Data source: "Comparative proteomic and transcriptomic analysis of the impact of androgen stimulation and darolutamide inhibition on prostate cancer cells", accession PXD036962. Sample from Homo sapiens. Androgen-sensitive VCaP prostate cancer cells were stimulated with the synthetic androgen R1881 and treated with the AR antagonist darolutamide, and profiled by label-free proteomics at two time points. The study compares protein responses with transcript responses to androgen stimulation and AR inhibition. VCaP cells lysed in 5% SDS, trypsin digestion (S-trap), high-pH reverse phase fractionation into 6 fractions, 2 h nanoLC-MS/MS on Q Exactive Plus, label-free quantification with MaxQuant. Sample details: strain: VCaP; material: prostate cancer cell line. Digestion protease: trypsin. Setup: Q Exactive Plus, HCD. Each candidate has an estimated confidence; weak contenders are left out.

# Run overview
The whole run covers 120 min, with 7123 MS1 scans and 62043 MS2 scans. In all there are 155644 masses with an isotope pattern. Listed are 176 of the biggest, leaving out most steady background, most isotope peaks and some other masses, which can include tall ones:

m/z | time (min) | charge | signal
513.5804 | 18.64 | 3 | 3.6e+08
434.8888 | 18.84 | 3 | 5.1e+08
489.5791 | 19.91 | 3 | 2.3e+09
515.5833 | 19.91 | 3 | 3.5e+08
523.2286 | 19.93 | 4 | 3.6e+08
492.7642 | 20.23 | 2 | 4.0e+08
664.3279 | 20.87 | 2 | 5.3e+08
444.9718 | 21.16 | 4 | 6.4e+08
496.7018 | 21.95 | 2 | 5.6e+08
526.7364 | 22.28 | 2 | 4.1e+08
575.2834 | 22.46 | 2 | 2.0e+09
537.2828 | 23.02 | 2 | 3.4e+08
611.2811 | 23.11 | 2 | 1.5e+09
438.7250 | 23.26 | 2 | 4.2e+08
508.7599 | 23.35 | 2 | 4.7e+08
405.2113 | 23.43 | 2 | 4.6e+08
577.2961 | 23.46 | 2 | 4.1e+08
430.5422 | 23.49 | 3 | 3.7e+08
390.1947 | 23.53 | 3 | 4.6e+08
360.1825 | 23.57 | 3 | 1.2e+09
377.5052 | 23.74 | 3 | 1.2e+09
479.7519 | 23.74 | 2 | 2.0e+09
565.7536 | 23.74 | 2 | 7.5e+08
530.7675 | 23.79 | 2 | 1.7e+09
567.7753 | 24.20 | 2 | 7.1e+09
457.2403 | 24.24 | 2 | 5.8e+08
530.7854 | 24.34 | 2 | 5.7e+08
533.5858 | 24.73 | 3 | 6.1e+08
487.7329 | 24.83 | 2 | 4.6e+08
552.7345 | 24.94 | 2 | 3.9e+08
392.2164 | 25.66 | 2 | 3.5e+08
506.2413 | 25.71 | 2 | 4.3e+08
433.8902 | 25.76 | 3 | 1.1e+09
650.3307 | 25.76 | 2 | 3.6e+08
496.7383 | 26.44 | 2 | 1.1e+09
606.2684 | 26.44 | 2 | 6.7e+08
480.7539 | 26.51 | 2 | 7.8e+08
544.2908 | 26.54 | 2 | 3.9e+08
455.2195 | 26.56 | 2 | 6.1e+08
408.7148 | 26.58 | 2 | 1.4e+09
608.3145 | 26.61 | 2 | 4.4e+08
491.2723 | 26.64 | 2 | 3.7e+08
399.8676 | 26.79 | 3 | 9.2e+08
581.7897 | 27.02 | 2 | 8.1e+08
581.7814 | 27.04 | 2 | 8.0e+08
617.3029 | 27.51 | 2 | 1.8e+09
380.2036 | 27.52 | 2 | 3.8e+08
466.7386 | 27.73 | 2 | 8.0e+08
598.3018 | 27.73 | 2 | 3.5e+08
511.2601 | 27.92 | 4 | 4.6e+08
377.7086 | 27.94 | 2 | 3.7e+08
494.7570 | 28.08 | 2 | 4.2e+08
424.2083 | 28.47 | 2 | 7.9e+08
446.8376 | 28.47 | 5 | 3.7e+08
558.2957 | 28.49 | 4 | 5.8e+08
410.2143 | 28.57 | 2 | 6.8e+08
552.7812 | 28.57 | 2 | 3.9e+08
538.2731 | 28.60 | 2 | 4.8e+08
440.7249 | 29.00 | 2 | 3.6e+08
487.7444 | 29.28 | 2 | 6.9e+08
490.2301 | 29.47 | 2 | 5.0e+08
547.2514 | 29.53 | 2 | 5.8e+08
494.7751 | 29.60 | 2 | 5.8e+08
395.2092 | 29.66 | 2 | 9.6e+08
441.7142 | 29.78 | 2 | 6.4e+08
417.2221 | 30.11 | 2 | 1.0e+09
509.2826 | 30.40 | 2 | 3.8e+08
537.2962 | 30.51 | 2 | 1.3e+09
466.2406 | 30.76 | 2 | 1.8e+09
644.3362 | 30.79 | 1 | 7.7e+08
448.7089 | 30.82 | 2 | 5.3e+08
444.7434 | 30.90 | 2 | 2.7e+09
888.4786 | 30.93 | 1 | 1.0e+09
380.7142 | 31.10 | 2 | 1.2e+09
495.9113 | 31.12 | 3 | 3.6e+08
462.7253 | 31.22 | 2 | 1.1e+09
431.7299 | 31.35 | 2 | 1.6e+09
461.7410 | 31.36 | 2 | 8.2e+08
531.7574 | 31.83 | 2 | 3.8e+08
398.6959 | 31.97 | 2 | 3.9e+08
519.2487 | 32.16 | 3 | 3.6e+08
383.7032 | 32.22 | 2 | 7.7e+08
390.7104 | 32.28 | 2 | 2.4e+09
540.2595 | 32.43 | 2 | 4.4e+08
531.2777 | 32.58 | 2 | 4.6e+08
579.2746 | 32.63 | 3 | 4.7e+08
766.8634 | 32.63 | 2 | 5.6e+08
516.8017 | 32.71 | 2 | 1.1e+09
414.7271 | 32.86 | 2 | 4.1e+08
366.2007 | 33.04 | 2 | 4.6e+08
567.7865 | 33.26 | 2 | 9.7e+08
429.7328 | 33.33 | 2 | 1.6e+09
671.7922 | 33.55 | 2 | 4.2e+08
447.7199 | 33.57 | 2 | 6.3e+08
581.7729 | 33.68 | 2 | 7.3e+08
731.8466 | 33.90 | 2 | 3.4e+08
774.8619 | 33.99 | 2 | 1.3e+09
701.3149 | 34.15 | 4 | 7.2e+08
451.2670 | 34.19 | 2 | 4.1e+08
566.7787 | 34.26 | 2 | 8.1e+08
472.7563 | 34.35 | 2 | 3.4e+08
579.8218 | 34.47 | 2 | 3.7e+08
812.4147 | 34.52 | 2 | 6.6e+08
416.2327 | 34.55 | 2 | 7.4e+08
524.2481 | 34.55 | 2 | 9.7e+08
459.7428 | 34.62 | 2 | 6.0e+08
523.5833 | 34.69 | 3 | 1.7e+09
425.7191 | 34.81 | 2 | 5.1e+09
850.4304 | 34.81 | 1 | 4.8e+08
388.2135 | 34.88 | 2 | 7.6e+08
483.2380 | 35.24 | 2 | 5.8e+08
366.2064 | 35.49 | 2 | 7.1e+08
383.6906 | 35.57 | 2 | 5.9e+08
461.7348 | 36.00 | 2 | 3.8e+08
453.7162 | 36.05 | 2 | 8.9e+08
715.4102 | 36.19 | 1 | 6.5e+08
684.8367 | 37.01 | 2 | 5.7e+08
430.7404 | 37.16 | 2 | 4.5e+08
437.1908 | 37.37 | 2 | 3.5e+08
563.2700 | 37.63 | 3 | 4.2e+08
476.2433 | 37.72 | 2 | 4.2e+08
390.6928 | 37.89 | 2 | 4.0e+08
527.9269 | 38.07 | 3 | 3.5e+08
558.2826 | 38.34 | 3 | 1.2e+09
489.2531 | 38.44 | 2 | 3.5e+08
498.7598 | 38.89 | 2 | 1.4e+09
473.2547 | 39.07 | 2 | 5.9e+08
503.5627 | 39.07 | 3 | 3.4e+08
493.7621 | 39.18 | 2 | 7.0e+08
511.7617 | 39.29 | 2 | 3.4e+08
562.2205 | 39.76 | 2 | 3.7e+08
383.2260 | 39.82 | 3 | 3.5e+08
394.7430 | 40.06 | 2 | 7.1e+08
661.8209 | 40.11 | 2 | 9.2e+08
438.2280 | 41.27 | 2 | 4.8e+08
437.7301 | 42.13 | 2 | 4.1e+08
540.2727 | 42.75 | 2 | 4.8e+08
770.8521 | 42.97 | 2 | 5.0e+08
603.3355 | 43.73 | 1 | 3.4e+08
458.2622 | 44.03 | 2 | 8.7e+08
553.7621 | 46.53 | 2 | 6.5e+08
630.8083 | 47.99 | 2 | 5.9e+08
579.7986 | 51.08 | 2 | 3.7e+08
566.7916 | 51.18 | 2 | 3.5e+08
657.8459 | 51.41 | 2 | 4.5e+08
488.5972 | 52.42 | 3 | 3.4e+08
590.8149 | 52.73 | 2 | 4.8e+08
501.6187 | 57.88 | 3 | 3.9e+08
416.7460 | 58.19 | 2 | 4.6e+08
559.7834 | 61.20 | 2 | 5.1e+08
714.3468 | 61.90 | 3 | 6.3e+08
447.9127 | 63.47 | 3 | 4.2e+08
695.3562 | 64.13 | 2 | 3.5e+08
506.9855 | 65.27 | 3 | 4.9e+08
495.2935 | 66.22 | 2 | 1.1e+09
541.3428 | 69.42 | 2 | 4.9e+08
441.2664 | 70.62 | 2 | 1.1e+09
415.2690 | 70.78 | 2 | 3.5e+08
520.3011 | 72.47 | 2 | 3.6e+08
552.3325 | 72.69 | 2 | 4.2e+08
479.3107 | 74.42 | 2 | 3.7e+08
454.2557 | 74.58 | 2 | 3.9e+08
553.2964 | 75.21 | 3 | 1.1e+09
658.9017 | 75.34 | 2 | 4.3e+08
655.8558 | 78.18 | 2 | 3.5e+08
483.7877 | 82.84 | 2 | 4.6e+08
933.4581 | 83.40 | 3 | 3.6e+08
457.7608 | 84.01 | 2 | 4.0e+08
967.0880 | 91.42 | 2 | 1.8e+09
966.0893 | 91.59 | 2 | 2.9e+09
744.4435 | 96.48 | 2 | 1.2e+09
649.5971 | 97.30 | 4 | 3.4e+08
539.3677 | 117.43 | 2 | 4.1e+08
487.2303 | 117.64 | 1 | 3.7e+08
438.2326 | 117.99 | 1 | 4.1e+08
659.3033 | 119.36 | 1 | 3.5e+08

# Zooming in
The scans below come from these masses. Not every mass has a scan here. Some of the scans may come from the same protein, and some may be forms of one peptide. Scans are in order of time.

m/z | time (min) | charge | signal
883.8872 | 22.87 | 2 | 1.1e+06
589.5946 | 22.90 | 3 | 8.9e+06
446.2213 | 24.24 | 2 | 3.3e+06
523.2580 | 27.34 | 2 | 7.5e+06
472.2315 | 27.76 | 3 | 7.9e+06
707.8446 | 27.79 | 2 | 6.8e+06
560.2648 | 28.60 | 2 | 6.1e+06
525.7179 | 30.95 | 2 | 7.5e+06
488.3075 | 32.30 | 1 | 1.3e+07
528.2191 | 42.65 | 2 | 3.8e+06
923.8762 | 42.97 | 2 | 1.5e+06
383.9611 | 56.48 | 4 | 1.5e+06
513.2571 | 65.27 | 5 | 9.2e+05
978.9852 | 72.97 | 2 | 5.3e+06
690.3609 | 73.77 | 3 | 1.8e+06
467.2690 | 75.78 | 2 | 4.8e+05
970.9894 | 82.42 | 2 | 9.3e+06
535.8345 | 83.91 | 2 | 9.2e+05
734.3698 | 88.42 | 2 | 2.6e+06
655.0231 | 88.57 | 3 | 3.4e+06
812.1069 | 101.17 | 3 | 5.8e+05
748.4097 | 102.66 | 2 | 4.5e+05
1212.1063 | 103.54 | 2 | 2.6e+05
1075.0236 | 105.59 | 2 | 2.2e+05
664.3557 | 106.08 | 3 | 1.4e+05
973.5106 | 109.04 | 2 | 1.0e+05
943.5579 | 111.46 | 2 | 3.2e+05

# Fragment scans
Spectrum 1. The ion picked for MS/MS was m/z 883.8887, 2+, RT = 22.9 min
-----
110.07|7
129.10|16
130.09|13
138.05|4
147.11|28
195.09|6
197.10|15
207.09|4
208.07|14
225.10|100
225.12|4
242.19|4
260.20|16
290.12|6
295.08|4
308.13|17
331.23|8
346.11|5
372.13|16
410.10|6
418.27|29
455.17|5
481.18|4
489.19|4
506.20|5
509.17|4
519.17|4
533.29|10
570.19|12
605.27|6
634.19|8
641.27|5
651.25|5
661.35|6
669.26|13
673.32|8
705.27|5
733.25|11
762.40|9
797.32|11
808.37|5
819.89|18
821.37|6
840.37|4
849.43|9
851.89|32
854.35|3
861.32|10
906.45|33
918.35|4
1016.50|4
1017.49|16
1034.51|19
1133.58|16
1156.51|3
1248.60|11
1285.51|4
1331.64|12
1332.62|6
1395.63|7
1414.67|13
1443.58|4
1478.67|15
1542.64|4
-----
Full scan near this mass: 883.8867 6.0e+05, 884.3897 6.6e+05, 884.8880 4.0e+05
Assignment: SHM(ox)M(ox)DVQGSTQDSAIK (99%)
From: Protein disulfide-isomerase A4 (PDIA4, P13667)
Explained peaks: b2 (225.10) | y9 (906.45) | prec-CH4SO++ (851.89) | y4 (418.27) | y1 (147.11) | y10 (1034.51) | b3-CH4SO (308.13) | y10-NH3 (1017.49) | y1-H2O (129.10) | b3 (372.13) | y11 (1133.58) | y2 (260.20) | y14-CH4SO (1478.67) | a2 (197.10) | y1-NH3 (130.09) | b6-CH4SO (669.26) | b5-CH4SO (570.19) | y13-CH4SO (1331.64) | y12 (1248.60) | b7-CH4SO (797.32) | b7 (861.32) | y5 (533.29) | y7 (762.40) | y8 (849.43) | b5 (634.19) | y3 (331.23) | y13 (1395.63) | H immonium (110.07) | y6 (661.35) | int M(ox)M(ox)D (410.10) | y15-CH4SO++ (808.37) | b4-CH4SO (455.17) | b8 (918.35) | b4 (519.17) | y10-H2O (1016.50) | int M(ox)M(ox)DV (509.17) | b2-H2O (207.09) | b14-CH4SO (1443.58) | y2-H2O (242.19) | b12-CH4SO (1285.51) | y15++ (840.37) | int M(ox)M(ox) (295.08) | b8-CH4SO (854.35)

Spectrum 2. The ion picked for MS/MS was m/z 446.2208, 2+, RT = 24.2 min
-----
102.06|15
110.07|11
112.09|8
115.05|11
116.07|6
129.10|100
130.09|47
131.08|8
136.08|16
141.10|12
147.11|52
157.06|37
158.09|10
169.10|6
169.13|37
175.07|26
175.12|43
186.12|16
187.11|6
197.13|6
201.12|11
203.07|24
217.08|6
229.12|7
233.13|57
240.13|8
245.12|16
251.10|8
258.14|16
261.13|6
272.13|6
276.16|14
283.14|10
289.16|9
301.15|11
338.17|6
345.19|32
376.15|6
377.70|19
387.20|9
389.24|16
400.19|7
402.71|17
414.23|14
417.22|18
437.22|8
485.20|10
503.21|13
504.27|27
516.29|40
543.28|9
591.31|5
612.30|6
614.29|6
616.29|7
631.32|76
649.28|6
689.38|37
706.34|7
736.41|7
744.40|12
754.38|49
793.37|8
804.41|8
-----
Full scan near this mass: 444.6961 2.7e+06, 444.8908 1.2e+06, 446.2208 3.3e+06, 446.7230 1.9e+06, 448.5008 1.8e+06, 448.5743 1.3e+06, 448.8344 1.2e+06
Assignment: M(ox)IDVQNR (99%)
From: GDP-L-fucose synthase (GFUS, Q13630)
Explained peaks: y5 (631.32) | a2 (233.13) | y1 (175.12) | y4 (516.29) | y3 (417.22) | y6 (744.40) | y1-NH3 (158.09) | y2 (289.16) | prec-H2O++ (437.22) | R-NH3 immonium (112.09) | y3-NH3 (400.19) | y2-NH3 (272.13) | b2-CH4SO (197.13) | b2 (261.13) | y5-NH3 (614.29) | b3 (376.15)

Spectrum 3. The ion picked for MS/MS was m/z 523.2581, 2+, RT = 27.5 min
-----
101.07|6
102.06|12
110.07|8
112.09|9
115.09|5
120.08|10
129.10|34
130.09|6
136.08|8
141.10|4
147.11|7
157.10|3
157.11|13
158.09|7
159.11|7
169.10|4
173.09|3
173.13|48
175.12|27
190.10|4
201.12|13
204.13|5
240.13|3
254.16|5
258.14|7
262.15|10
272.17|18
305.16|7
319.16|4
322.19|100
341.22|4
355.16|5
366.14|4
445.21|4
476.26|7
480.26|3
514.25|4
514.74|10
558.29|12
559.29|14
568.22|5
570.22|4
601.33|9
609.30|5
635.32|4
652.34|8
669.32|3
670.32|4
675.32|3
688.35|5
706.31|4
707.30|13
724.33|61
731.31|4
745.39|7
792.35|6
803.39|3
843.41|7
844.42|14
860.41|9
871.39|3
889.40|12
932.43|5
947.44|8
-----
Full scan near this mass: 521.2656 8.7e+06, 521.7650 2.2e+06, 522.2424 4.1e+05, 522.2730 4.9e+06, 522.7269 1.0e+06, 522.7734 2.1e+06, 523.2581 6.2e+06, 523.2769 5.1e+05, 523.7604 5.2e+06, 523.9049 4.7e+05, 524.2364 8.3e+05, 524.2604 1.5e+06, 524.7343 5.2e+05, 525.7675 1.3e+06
Assignment: RPPEEDFR (99%)
From: RNA-binding protein 12B (RBM12B, Q8IXT5)
Explained peaks: y2 (322.19) | b6 (724.33) | y1 (175.12) | b6-NH3 (707.30) | y1-H2O (157.11) | y7 (889.40) | E immonium (102.06) | prec-NH3++ (514.74) | F immonium (120.08) | R-NH3 immonium (112.09) | y2-NH3 (305.16) | y1-NH3 (158.09) | y6 (792.35) | int PPEED (568.22) | b2 (254.16) | b5 (609.30) | y7++ (445.21) | b6-H2O (706.31) | prec-H2O++ (514.25) | b7 (871.39) | b4 (480.26)

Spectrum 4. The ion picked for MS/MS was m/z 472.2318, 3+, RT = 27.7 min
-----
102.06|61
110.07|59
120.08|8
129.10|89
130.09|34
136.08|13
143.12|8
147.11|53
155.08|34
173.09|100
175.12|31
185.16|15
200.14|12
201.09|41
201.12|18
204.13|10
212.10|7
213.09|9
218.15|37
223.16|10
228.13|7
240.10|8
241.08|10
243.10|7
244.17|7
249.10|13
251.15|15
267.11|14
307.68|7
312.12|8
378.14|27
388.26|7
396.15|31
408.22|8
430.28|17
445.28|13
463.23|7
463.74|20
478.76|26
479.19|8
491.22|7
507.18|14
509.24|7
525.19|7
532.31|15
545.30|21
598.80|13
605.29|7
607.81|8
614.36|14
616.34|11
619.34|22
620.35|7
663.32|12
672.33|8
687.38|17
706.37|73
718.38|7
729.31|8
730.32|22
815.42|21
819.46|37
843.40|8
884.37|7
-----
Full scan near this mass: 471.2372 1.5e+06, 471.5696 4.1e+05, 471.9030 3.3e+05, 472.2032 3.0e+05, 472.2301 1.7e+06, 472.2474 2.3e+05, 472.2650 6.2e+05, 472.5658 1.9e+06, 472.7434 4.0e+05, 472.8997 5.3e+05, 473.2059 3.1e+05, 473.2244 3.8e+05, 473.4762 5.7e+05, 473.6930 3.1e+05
Assignment: AEEEHLSSSGGLAK (99%)
From: Rho GTPase-activating protein 29 (ARHGAP29, Q52LW3)
Explained peaks: a2 (173.09) | y1-H2O (129.10) | y8 (706.37) | E immonium (102.06) | H immonium (110.07) | y1 (147.11) | b2 (201.09) | y9 (819.46) | y2 (218.15) | y1-NH3 (130.09) | int EEH (396.15) | int EEH-H2O (378.14) | y10++ (478.76) | y7 (619.34) | y2-NH3 (201.12) | y6 (532.31) | int HL (251.15) | int EH (267.11) | y5 (445.28) | y12-H2O++ (598.80) | int EH-H2O (249.10) | y2-H2O (200.14) | y13-H2O++ (663.32) | int HL-CO (223.16) | b3-H2O (312.12) | y13++ (672.33) | y12++ (607.81) | int EEHL (509.24) | y4 (388.26) | int EEEH (525.19) | int GGL (228.13)
Likely also present: QEAADAALR, 2+, precursor 472.74. Ions: y1 (175.12) | y4 (430.28) | y5 (545.30) | y6 (616.34) | y7 (687.38)

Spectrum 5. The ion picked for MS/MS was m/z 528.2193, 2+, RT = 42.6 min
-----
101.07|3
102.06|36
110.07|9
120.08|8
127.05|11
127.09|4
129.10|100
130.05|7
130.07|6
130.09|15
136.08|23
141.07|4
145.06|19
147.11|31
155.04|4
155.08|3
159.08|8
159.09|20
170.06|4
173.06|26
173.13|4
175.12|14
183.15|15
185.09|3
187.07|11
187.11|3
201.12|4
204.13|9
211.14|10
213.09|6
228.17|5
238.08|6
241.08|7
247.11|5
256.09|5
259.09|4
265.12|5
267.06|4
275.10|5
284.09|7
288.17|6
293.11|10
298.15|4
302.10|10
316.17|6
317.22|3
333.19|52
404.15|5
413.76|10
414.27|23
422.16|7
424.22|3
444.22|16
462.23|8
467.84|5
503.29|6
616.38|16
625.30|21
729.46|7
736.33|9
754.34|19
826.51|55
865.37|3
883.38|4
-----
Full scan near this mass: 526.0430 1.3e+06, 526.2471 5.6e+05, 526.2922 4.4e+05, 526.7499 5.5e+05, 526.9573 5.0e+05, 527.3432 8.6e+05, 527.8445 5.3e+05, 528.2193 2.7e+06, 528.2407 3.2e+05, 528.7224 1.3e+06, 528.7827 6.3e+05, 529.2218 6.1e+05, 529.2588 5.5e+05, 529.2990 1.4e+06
Assignment: DGEEYEWK (99%)
From: Sodium bicarbonate cotransporter 3 (SLC4A7, Q9Y6M7)
Explained peaks: y1-H2O (129.10) | y2 (333.19) | E immonium (102.06) | y1 (147.11) | b2 (173.06) | Y immonium (136.08) | y4 (625.30) | W immonium (159.09) | a2 (145.06) | y5 (754.34) | y3-H2O (444.22) | y1-NH3 (130.09) | b3 (302.10) | y5-H2O (736.33) | y3 (462.23) | b3-H2O (284.09) | int EEY (422.16) | y2-NH3 (316.17) | int EEY-H2O (404.15) | b2-H2O (155.04) | y6 (883.38) | y6-H2O (865.37)
Likely also present: VKPLLQVTR, 2+, precursor 527.34. Ions: y1 (175.12) | b2 (228.17) | y4 (503.29) | y5 (616.38) | y6 (729.46) | y7 (826.51)

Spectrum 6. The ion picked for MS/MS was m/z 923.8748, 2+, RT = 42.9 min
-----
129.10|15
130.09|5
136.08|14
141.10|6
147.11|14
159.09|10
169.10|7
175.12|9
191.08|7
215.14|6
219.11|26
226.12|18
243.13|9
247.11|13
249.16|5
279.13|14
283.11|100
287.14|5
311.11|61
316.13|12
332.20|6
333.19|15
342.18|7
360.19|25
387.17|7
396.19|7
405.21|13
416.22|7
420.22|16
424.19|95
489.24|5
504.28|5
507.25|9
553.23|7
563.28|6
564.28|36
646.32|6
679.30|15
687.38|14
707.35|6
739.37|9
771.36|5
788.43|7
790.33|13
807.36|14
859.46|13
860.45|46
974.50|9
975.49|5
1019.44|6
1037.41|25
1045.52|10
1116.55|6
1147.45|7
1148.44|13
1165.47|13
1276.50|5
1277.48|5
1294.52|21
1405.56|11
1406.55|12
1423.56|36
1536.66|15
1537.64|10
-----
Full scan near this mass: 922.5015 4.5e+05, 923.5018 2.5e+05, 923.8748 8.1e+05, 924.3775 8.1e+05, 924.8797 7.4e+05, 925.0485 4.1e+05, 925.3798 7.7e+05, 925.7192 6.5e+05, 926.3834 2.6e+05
Assignment: M(ox)YIEEQDDQDGSSWK (99%)
From: Remodeling and spacing factor 1 (RSF1, Q96T23)
Explained peaks: a2 (283.11) | b3 (424.19) | b2 (311.11) | y5 (564.28) | y12 (1423.56) | b3-CH4SO (360.19) | y9 (1037.41) | y11 (1294.52) | y3 (420.22) | y2 (333.19) | y6 (679.30) | y1-H2O (129.10) | y1 (147.11) | y7 (807.36) | Y immonium (136.08) | y10-NH3 (1148.44) | y10 (1165.47) | b2-CH4SO (247.11) | y7-NH3 (790.33) | y12-NH3 (1406.55) | y12-H2O (1405.56) | W immonium (159.09) | y4 (507.25) | int IE (243.13) | b4 (553.23) | a3 (396.19) | y10-H2O (1147.45) | int IE-CO (215.14) | y11-H2O (1276.50) | y1-NH3 (130.09) | y11-NH3 (1277.48) | b4-CH4SO (489.24)

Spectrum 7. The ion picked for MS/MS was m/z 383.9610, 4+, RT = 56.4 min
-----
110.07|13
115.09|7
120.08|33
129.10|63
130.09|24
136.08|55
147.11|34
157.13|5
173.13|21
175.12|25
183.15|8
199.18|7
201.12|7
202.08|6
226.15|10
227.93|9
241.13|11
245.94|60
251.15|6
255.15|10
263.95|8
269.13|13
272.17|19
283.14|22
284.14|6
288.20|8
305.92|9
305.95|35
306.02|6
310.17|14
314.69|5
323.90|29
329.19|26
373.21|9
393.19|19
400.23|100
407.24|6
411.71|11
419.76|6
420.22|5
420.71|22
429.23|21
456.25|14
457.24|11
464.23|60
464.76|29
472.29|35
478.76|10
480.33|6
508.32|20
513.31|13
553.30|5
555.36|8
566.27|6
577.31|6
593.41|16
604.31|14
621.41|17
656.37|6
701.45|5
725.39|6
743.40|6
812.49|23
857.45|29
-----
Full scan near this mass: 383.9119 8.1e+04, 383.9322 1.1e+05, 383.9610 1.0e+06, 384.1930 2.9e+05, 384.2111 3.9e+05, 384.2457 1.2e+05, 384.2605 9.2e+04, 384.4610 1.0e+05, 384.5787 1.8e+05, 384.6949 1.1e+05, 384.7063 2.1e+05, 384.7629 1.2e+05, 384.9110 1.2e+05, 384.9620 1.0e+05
Assignment: KREELSNVLAAM(ox)R (99%)
From: Large ribosomal subunit protein eL36 (RPL36, Q9Y3U8)
Explained peaks: y4-CH4SO (400.23) | y4 (464.23) | b7 (857.45) | y3-CH4SO (329.19) | y1 (175.12) | b7-NH3++ (420.71) | b7++ (429.23) | y3 (393.19) | y5-CH4SO (513.31) | b8++ (478.76) | b5 (656.37) | b6 (743.40) | b6-H2O (725.39) | y5 (577.31) | b7-H2O++ (420.22)

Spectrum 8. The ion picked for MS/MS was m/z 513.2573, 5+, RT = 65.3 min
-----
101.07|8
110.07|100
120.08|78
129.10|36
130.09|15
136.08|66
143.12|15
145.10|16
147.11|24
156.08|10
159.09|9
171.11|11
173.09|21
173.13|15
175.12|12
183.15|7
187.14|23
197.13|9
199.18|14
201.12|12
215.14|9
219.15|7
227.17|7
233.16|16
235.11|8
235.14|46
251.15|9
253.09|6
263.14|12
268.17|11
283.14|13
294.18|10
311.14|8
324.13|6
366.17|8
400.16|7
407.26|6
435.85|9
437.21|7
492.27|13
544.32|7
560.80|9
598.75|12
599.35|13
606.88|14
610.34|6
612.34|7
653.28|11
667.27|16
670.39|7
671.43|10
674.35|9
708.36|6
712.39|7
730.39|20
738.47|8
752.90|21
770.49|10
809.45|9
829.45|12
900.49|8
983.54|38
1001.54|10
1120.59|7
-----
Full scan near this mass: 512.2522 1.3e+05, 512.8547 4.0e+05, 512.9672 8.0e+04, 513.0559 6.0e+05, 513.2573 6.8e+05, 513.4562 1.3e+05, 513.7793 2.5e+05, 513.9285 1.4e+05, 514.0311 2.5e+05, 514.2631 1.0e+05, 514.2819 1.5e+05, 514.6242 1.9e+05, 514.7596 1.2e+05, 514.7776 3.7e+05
Assignment: FDHMQQHSGQHLITAVADHLFK selected as M+2 (99%)
From: Alanyl-tRNA editing protein Aarsd1 (AARSD1, Q9BTE6)
Explained peaks: H immonium (110.07) | F immonium (120.08) | y1-H2O (129.10) | y1 (147.11) | y6 (730.39) | b11++ (667.27) | y1-NH3 (130.09) | y9-H2O++ (492.27) | b10++ (598.75) | y7 (829.45) | y2 (294.18) | y9 (1001.54) | Q immonium (101.07) | a2 (235.11) | y8 (900.49) | int ADHL (437.21) | b3 (400.16) | y4 (544.32) | y3 (407.26) | int ADH (324.13)

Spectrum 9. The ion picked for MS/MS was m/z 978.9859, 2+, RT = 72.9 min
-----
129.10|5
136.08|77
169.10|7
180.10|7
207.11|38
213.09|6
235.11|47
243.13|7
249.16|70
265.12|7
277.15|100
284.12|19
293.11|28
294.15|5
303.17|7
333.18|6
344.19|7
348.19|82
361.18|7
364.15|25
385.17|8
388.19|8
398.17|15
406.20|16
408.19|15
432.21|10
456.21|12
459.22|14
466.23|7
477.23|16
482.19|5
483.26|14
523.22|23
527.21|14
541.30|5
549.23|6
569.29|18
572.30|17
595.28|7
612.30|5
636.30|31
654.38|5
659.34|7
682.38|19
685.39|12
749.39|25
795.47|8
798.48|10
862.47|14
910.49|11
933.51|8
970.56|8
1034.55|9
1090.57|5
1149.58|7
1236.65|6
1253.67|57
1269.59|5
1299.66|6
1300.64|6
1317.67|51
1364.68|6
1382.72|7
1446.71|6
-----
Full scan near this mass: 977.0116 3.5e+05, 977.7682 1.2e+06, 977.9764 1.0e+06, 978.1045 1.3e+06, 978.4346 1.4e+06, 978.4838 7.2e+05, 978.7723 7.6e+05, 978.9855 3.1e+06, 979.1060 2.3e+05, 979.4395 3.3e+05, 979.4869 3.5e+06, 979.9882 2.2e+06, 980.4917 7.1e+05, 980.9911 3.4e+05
Assignment: LYAYEPADTALLLDNM(ox)K (99%)
From: Anterior gradient protein 2 homolog (AGR2, O95994)
Explained peaks: b2 (277.15) | b3 (348.19) | Y immonium (136.08) | a2 (249.16) | y12-CH4SO (1253.67) | y12 (1317.67) | int YA (235.11) | int YA-CO (207.11) | y5 (636.30) | int YE (293.11) | int AYE (364.15) | y6 (749.39) | y4 (523.22) | int PAD (284.12) | int PADTAL (569.29) | y5-CH4SO (572.30) | y3 (408.19) | int YAY (398.17) | int YAYE (527.21) | y4-CH4SO (459.22) | y7 (862.47) | y6-CH4SO (685.39) | int PADTA (456.21) | y9 (1034.55) | y9-CH4SO (970.56) | int PADT (385.17) | y8 (933.51) | y12++ (659.34) | y13-CH4SO (1382.72) | y3-CH4SO (344.19) | y10 (1149.58) | int YE-CO (265.12) | int PA (169.10) | y13 (1446.71) | y12-NH3 (1300.64) | y12-H2O (1299.66) | y2 (294.15) | y1-H2O (129.10)

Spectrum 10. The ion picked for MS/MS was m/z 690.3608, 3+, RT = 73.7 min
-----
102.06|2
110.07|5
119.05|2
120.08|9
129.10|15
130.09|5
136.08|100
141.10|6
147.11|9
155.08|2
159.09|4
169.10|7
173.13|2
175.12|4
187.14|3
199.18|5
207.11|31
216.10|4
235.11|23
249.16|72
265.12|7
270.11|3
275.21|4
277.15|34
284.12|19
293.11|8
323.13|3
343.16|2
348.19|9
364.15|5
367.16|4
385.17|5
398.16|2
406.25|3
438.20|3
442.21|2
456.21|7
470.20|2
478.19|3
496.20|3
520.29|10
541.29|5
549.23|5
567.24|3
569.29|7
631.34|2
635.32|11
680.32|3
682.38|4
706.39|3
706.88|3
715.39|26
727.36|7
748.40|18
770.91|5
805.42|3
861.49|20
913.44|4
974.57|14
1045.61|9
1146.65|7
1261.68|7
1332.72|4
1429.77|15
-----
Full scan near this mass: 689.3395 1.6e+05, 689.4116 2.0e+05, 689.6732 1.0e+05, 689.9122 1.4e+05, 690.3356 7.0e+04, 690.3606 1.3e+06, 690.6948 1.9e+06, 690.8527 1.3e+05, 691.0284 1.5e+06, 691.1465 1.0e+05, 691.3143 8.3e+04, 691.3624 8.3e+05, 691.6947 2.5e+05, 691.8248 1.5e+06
Against scan 9, the neutral mass is about 112.10 Da heavier. The peaks in common include that scan's b2 and b3. Moved by the same mass: scan 9's y2 to 406.25 (y3 here), y3 to 520.29 (y4 here), y4 to 635.32 (y5 here), y5 to 748.40 (y6 here), y6 to 861.49 (y7 here).
Assignment: LYAYEPADTALLLDNMKK (99%)
From: Anterior gradient protein 2 homolog (AGR2, O95994)
Explained peaks: Y immonium (136.08) | a2 (249.16) | b2 (277.15) | int YA-CO (207.11) | y13++ (715.39) | int YA (235.11) | y7 (861.49) | int PAD (284.12) | y6 (748.40) | y13 (1429.77) | y1-H2O (129.10) | y8 (974.57) | y5 (635.32) | y4 (520.29) | y9 (1045.61) | b3 (348.19) | y1 (147.11) | int YE (293.11) | y11 (1261.68) | y10 (1146.65) | int PA (169.10) | int PADTAL (569.29) | int PADTA (456.21) | int YE-CO (265.12) | int PA-CO (141.10) | int PADT (385.17) | y1-NH3 (130.09) | y14-H2O++ (770.91) | int AYE (364.15) | y2 (275.21) | y12 (1332.72) | y13-H2O++ isotope (706.88) | y13-H2O++ (706.39) | y3 (406.25) | E immonium (102.06) | y11++ (631.34) | int LDN (343.16)

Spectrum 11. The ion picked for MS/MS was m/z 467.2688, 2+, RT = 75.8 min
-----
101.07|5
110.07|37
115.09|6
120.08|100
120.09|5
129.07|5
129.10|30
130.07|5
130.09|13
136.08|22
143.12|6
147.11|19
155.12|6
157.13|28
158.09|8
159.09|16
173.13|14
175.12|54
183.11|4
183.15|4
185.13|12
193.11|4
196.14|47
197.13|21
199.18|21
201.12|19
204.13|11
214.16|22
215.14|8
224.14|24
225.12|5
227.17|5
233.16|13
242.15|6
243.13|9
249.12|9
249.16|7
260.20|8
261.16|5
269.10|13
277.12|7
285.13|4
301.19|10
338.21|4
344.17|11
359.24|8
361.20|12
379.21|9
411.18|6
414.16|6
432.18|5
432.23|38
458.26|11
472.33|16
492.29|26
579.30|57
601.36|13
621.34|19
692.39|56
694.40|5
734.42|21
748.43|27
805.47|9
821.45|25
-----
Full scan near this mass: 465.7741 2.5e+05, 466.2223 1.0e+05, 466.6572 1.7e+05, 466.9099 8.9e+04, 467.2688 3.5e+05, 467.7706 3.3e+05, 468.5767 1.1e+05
Assignment: QLLFAWR (99%)
From: Exosome complex component 10 (EXOSC10, Q01780)
Explained peaks: F immonium (120.08) | y4 (579.30) | y5 (692.39) | y1 (175.12) | y3 (432.23) | b2-H2O (224.14) | a2 (214.16) | int LL-CO (199.18) | W immonium (159.09) | int LF-CO (233.16) | y2 (361.20) | prec-H2O++ (458.26) | y2-NH3 (344.17) | y6 (805.47) | y1-NH3 (158.09) | b2 (242.15) | a1 (101.07) | int LL (227.17) | b2-NH3 (225.12) | int LF (261.16) | b3-NH3 (338.21)

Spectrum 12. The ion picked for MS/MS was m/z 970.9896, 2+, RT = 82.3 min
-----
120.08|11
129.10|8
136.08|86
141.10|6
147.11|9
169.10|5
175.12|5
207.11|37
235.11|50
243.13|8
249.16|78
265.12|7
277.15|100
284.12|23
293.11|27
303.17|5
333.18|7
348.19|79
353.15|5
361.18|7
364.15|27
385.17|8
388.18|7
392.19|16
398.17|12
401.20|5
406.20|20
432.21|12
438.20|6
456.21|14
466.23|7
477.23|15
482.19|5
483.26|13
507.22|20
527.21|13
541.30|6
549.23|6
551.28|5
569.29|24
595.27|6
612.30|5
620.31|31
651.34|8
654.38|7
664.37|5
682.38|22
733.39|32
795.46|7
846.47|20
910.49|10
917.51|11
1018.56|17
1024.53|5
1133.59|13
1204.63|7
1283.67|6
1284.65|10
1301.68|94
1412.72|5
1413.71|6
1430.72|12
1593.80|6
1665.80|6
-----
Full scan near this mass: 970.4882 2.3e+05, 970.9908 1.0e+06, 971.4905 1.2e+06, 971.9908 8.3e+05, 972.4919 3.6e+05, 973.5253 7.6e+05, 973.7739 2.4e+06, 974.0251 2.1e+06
Compared with scan 9, this peptide measures about 15.99 Da lighter. Shared peaks include that scan's b2 and b3. Shifted by that mass: scan 9's y3 to 392.19, y4 to 507.22, y5 to 620.31, y6 to 733.39, y7 to 846.47.
Assignment: LYAYEPADTALLLDNMK (99%)
From: Anterior gradient protein 2 homolog (AGR2, O95994)
Explained peaks: b2 (277.15) | y12 (1301.68) | Y immonium (136.08) | b3 (348.19) | a2 (249.16) | int YA (235.11) | int YA-CO (207.11) | y6 (733.39) | y5 (620.31) | int AYE (364.15) | int YE (293.11) | int PADTAL (569.29) | int PAD (284.12) | y7 (846.47) | y4 (507.22) | y9 (1018.56) | y3 (392.19) | int PADTA (456.21) | int YAYE (527.21) | y10 (1133.59) | y13 (1430.72) | int YAY (398.17) | y8 (917.51) | y12-NH3 (1284.65) | y1 (147.11) | y12++ (651.34) | int PADT (385.17) | y1-H2O (129.10) | int YE-CO (265.12) | y11 (1204.63) | y13-H2O isotope (1413.71) | y12-H2O (1283.67) | y14 (1593.80) | int PA-CO (141.10) | int PA (169.10) | int DTAL (401.20) | y13-H2O (1412.72)

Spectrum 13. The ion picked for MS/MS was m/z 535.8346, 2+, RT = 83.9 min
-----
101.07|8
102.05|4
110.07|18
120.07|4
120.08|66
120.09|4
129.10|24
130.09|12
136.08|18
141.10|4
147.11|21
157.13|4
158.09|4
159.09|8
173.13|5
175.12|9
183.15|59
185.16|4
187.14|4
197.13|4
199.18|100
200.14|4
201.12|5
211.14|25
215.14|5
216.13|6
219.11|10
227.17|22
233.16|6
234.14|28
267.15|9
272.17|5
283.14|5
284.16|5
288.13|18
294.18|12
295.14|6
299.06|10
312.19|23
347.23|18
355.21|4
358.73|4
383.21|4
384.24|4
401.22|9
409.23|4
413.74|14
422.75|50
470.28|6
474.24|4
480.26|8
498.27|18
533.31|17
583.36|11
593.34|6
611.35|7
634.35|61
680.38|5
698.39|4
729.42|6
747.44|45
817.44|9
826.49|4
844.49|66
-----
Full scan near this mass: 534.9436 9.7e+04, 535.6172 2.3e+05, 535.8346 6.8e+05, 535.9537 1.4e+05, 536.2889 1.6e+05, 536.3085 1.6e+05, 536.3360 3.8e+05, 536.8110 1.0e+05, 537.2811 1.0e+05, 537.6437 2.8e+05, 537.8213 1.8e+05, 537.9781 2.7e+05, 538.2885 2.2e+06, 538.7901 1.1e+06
Assignment: LLPLTWLSK (99%)
From: NADH-ubiquinone oxidoreductase chain 4 (MT-ND4, P03905)
Explained peaks: a2 (199.18) | y7 (844.49) | y5 (634.35) | int LP-CO (183.15) | y7++ (422.75) | y6 (747.44) | y2 (234.14) | int LP (211.14) | y1-H2O (129.10) | int PLT (312.19) | b2 (227.17) | y1 (147.11) | int TW (288.13) | y3 (347.23) | int PLTW (498.27) | y4 (533.31) | y7-H2O++ (413.74) | y1-NH3 (130.09) | int PLT-H2O (294.18) | int LTW (401.22) | W immonium (159.09) | int PLTWL (611.35) | y2-H2O (216.13) | y6-H2O (729.42) | int LS-CO (173.13) | int LT (215.14) | int LS (201.12) | int LT-H2O (197.13) | int LTW-H2O (383.21) | int PLTWLS (698.39) | int LT-CO (187.14)

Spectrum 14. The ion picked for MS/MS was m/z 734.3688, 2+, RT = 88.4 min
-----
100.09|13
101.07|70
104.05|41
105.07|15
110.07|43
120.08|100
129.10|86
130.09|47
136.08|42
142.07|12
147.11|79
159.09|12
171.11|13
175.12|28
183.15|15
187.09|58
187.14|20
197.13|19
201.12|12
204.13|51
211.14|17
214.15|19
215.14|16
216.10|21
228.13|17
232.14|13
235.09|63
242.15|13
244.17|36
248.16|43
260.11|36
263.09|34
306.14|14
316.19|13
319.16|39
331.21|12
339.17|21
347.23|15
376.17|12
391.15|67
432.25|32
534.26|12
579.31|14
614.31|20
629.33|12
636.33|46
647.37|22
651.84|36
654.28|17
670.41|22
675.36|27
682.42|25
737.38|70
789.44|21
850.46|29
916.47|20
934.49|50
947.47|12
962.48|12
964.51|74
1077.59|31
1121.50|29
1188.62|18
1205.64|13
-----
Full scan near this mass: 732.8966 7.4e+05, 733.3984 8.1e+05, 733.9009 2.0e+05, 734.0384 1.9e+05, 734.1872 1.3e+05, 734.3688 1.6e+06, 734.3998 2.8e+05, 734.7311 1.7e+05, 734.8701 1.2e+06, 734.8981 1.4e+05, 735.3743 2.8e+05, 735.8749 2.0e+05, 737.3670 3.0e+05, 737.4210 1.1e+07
Assignment: QSVGNKSMSFPTGK (90%)
From: Exosome complex component 10 (EXOSC10, Q01780)
Explained peaks: F immonium (120.08) | y1-H2O (129.10) | y1 (147.11) | a1 (101.07) | y2 (204.13) | y1-NH3 (130.09) | y6 (636.33) | M immonium (104.05) | b2 (216.10)

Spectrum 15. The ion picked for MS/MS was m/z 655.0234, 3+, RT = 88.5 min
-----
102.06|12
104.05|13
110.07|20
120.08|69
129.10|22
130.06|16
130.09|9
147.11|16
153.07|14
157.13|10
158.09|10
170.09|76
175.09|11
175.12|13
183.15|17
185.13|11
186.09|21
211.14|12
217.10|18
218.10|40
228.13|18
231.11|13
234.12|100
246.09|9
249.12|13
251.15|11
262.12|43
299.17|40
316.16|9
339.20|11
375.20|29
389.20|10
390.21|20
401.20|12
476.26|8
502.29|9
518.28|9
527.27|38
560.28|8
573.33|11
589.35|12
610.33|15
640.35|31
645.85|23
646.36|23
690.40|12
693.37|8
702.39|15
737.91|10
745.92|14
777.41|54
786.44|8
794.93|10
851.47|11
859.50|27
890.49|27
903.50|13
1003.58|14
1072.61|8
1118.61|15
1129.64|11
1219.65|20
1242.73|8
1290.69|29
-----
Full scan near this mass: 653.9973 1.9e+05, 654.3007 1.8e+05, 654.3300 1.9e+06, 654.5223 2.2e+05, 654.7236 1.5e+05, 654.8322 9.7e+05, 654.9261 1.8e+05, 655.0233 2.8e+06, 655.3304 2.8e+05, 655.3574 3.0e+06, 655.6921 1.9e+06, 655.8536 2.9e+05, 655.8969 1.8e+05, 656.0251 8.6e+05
Assignment: NFLNAIATDIIHLHSQR (99%)
From: ATP-binding cassette sub-family F member 3 (ABCF3, Q9NUQ8)
Explained peaks: a2 (234.12) | F immonium (120.08) | y6 (777.41) | b2 (262.12) | int LNA (299.17) | y4 (527.27) | y5 (640.35) | y11 (1290.69) | b3 (375.20) | y7 (890.49) | y11++ (645.85) | int NA (186.09) | y10 (1219.65) | y3 (390.21) | H immonium (110.07) | int LN (228.13) | y10++ (610.33) | y9 (1118.61) | y12++ (702.39) | y8 (1003.58) | y1 (175.12) | int IATD (401.20) | y15++ (851.47) | int IH (251.15) | int AI (185.13) | int AI-CO (157.13) | y1-NH3 (158.09) | y13++ (737.91) | y14++ (794.93) | y8++ (502.29) | b5 (560.28)

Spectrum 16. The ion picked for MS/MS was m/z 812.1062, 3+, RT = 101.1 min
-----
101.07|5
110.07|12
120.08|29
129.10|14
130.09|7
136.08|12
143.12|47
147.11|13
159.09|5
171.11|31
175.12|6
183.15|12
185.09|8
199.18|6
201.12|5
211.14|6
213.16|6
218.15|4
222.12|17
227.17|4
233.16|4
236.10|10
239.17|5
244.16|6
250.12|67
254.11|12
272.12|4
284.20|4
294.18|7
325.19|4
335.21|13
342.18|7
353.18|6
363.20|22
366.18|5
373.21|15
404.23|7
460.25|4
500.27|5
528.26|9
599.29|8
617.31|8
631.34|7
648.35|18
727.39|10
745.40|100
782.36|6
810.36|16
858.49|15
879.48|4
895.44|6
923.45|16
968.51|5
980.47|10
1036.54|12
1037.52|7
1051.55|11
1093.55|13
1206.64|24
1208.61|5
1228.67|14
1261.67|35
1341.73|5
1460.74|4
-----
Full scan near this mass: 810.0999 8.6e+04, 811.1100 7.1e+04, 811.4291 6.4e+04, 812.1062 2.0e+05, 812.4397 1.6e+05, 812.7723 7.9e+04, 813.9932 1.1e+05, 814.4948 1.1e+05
Assignment: AVLDTDLDHILPSSVLPPFWAK (99%)
From: Protein O-mannosyl-transferase TMTC4 (TMTC4, Q5T4D3)
Explained peaks: y6 (745.40) | a2 (143.12) | b2 (171.11) | F immonium (120.08) | b11 (1206.64) | y5 (648.35) | y6++ (373.21) | y7 (858.49) | y11 (1228.67) | y1-H2O (129.10) | b10 (1093.55) | y1 (147.11) | int LP-CO (183.15) | H immonium (110.07) | int PSS-H2O (254.11) | b9 (980.47) | int PPFW (528.26) | int PPFWA (599.29) | int PS (185.09) | y3 (404.23) | int PPF (342.18) | y1-NH3 (130.09) | int IL-CO (199.18) | int LP (211.14) | int VL (213.16) | b5 (500.27) | y2-NH3 (201.12) | W immonium (159.09) | int LDH (366.18) | int PSS (272.12) | int IL (227.17) | y2 (218.15) | b3 (284.20)

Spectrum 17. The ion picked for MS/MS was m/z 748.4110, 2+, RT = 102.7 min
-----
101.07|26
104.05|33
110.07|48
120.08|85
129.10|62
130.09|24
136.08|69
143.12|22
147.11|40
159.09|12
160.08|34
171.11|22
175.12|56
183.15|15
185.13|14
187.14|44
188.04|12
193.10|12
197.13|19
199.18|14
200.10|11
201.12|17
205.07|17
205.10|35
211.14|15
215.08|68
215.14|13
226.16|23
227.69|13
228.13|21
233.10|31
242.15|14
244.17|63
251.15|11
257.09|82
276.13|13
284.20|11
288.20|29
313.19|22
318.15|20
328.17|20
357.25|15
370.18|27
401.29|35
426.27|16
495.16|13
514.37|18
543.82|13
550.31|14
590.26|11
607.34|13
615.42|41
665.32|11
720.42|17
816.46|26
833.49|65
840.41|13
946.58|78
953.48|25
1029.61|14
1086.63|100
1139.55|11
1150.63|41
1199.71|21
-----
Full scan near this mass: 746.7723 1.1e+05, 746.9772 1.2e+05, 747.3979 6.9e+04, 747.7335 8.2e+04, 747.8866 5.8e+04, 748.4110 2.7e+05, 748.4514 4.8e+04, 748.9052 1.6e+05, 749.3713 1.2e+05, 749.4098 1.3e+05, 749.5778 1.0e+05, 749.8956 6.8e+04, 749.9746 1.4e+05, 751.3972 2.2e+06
Assignment: (fo)-MPLYGLHLWLPK (80%); alternatively none of these (20%)
From: NADH-ubiquinone oxidoreductase chain 4 (MT-ND4, P03905), if the peptide is right
Explained peaks: b2 (257.09) | Y immonium (136.08) | y2 (244.17) | y1-H2O (129.10) | H immonium (110.07) | y1 (147.11) | M immonium (104.05) | b3 (370.18) | b8 (953.48) | y1-NH3 (130.09) | y2-H2O (226.16) | y3 (357.25) | int LHLW (550.31) | b7 (840.41) | W immonium (159.09) | b9 (1139.55) | b5 (590.26)

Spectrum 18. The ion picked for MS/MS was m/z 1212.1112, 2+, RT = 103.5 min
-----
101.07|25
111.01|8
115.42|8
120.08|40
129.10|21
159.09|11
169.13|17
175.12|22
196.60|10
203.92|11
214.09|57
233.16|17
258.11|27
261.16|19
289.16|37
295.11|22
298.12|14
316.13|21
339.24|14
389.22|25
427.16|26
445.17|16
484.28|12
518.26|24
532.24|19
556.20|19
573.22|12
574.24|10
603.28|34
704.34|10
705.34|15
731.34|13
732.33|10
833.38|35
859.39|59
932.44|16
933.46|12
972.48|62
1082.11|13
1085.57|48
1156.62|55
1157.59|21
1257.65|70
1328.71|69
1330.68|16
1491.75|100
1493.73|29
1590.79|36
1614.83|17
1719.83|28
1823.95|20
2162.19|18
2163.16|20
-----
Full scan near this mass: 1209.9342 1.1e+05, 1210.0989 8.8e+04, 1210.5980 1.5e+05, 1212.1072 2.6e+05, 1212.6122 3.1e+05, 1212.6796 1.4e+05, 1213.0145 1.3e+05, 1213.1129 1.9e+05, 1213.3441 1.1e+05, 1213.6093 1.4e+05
Assignment: FLQEWEVYATALLQQANENR (99%)
From: Succinate dehydrogenase assembly factor 3, mitochondrial (SDHAF3, Q9NRP4)
Explained peaks: y13 (1491.75) | y11 (1257.65) | y8 (972.48) | y7 (859.39) | y10 (1156.62) | y9 (1085.57) | F immonium (120.08) | y2 (289.16) | b6 (833.38) | y5 (603.28) | int QE (258.11) | Q immonium (101.07) | b3 (389.22) | b4 (518.26) | y1 (175.12) | int EW (316.13) | y4 (532.24) | b2 (261.16) | a2 (233.16) | b7 (932.44) | int EW-H2O (298.12) | y6 (731.34) | int QEWE (573.22) | W immonium (159.09) | b5 (704.34)

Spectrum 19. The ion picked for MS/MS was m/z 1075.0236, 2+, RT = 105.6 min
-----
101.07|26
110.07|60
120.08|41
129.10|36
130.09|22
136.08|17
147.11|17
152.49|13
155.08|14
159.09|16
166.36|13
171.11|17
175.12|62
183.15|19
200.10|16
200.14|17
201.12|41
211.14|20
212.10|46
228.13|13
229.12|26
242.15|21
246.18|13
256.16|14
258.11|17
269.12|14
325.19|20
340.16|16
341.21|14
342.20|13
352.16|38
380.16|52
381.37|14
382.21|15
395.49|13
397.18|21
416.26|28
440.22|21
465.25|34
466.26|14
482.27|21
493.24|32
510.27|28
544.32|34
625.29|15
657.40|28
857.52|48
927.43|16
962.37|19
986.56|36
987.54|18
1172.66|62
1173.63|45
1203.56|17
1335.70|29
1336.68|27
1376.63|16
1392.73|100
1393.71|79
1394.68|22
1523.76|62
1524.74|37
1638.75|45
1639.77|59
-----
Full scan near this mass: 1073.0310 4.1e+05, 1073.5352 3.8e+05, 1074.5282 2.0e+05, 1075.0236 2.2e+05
Assignment: no reliable match

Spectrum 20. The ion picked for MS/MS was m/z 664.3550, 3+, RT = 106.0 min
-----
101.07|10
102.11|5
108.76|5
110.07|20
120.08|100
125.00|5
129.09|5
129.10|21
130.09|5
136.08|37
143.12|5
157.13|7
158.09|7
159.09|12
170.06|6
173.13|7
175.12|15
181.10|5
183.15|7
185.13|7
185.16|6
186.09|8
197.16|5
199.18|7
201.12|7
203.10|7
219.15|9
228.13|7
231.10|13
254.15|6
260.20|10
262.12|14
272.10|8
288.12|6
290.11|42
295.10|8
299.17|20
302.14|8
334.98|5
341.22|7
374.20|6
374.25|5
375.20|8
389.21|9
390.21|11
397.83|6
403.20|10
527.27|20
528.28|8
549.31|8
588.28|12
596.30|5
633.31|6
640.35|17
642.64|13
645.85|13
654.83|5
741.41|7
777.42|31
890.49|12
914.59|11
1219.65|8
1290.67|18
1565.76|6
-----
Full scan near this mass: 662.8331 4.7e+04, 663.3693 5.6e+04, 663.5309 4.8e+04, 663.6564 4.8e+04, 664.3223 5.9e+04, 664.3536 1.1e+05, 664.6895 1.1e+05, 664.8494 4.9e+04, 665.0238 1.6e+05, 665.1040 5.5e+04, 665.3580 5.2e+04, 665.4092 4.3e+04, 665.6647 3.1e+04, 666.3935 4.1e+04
Compared with scan 15, this peptide measures about 27.99 Da heavier. Shared peaks include scan 15's y3, y4, y5, y6, y7, y10, y11 and y11++. Moved by the same mass: that scan's b2 to 290.11, b3 to 403.20, b5 to 588.28.
Assignment: (fo)-NFLNAIATDIIHLHSQR (85%); alternatively none of these (15%)
From: ATP-binding cassette sub-family F member 3 (ABCF3, Q9NUQ8)
Explained peaks: F immonium (120.08) | b2 (290.11) | y6 (777.42) | y4 (527.27) | int LNA (299.17) | H immonium (110.07) | y11 (1290.67) | y5 (640.35) | y1 (175.12) | a2 (262.12) | y11++ (645.85) | b5 (588.28) | y7 (890.49) | y3 (390.21) | b3 (403.20) | Q immonium (101.07) | y6++ (389.21) | int NA (186.09) | y10 (1219.65) | a3 (375.20) | b2-H2O (272.10) | int AI (185.13) | y1-NH3 (158.09) | int LN (228.13) | int AI-CO (157.13)

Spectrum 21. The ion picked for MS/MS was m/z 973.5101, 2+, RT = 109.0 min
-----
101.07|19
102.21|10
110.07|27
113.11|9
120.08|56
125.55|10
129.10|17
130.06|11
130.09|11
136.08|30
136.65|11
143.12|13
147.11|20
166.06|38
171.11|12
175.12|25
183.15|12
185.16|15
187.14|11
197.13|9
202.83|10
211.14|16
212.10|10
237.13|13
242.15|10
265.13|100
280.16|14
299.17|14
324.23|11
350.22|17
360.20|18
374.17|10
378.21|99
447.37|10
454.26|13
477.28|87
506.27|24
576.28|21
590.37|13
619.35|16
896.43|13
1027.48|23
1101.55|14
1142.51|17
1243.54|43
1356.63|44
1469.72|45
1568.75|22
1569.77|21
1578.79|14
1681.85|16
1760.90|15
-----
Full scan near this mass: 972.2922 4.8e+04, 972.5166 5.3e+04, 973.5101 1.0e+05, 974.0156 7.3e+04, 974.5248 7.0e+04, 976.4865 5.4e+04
Assignment: (fo)-HVLVILTDMSSYAEALR (90%)
From: V-type proton ATPase subunit B, brain isoform (ATP6V1B2, P21281) (or a close relative)
Explained peaks: b2 (265.13) | b3 (378.21) | b4 (477.28) | y13 (1469.72) | y12 (1356.63) | y11 (1243.54) | b1 (166.06) | Y immonium (136.08) | H immonium (110.07) | y1 (175.12) | y9 (1027.48) | b14-H2O (1569.77) | b3-H2O (360.20) | y10 (1142.51) | a3 (350.22) | y15 (1681.85) | a2 (237.13) | b5 (590.37) | y8 (896.43)

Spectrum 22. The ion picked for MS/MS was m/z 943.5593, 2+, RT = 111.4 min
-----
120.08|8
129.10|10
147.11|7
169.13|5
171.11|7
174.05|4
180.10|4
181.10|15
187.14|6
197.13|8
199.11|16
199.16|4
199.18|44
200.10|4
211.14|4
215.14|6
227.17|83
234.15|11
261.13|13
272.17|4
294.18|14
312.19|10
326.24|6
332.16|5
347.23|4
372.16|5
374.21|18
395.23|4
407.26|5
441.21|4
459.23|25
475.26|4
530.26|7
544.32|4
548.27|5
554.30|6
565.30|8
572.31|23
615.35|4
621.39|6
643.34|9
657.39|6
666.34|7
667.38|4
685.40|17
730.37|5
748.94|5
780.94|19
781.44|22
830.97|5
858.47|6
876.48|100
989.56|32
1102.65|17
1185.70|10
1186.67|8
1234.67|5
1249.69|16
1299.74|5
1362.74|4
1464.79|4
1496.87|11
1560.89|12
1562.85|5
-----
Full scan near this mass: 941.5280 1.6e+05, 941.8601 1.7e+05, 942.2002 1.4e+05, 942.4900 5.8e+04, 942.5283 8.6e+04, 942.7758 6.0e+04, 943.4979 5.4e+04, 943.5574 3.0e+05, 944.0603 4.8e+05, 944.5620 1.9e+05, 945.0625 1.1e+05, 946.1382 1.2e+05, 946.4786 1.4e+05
Relative to scan 13, this peptide measures about 815.45 Da heavier. Recurring here: scan 13's b2, y1, y2 and y3.
Assignment: LIVPTIM(ox)LLPLTW(diox)LSK (90%)
From: NADH-ubiquinone oxidoreductase chain 4 (MT-ND4, P03905)
Explained peaks: y7 (876.48) | b2 (227.17) | a2 (199.18) | y8 (989.56) | int PTIM(ox) (459.23) | int PTIM(ox)L (572.31) | y13++ isotope (781.44) | y13++ (780.94) | int IM(ox)L (374.21) | y9 (1102.65) | int PTIM(ox)LL (685.40) | int PT (199.11) | y10 (1249.69) | int PT-H2O (181.10) | int PTI-H2O (294.18) | int IM(ox) (261.13) | y13-CH4SO (1496.87) | y2 (234.15) | int PTI (312.19) | y1-H2O (129.10) | int PLTW(diox)L (643.34) | int VP (197.13) | y4 (565.30) | int PLTW(diox) (530.26) | y5 (666.34) | int PT-CO (171.11) | y1 (147.11) | y7-H2O (858.47) | int TI-CO (187.14) | b3 (326.24) | int TI (215.14) | y4-NH3 (548.27) | int PLTW(diox)LS (730.37) | int VP-CO (169.13) | y13-CH4SO++ (748.94) | int W(diox)L (332.16) | y3 (347.23) | int TIM(ox)L (475.26) | int LP (211.14)

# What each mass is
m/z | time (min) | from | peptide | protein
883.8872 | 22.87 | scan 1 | SHM(ox)M(ox)DVQGSTQDSAIK | PDIA4
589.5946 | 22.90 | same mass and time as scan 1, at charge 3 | SHM(ox)M(ox)DVQGSTQDSAIK | PDIA4
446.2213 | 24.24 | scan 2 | M(ox)IDVQNR | GFUS
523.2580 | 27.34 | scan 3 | RPPEEDFR | RBM12B
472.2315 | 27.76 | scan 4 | AEEEHLSSSGGLAK | ARHGAP29
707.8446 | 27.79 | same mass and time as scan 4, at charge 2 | AEEEHLSSSGGLAK | ARHGAP29
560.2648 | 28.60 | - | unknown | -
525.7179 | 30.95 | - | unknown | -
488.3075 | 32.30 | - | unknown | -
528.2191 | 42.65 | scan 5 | DGEEYEWK | SLC4A7
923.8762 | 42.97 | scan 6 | M(ox)YIEEQDDQDGSSWK | RSF1
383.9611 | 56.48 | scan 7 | KREELSNVLAAM(ox)R | RPL36
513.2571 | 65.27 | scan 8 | FDHMQQHSGQHLITAVADHLFK selected as M+2 | AARSD1
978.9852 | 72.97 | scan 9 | LYAYEPADTALLLDNM(ox)K | AGR2
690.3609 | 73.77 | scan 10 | LYAYEPADTALLLDNMKK | AGR2
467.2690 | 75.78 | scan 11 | QLLFAWR | EXOSC10
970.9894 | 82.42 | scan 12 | LYAYEPADTALLLDNMK | AGR2
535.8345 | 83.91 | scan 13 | LLPLTWLSK | MT-ND4
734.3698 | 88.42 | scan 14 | QSVGNKSMSFPTGK | EXOSC10
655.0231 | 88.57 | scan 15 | NFLNAIATDIIHLHSQR | ABCF3
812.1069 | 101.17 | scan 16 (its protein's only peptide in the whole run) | AVLDTDLDHILPSSVLPPFWAK | TMTC4 (rests on one peptide)
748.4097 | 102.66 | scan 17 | (fo)-MPLYGLHLWLPK (uncertain) | MT-ND4, if the peptide is right
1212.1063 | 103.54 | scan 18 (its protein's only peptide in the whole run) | FLQEWEVYATALLQQANENR | SDHAF3 (rests on one peptide)
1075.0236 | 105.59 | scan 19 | unknown | -
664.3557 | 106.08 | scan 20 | (fo)-NFLNAIATDIIHLHSQR | ABCF3
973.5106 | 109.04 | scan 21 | (fo)-HVLVILTDMSSYAEALR | ATP6V1B2 (or a close relative)
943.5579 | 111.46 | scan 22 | LIVPTIM(ox)LLPLTW(diox)LSK | MT-ND4

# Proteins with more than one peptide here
- Scans 9, 10 and 12: 2 peptides of Anterior gradient protein 2 homolog (AGR2, O95994). These scans cover residues 149-166 of its 175 residues.
- Scans 11 and 14: 2 peptides of Exosome complex component 10 (EXOSC10, Q01780). These scans cover residues 511-517 and 860-873 of its 885 residues.
- Scans 13 and 22: 2 peptides of NADH-ubiquinone oxidoreductase chain 4 (MT-ND4, P03905). These scans cover residues 4-19 of its 459 residues. Scan 17 may belong here too.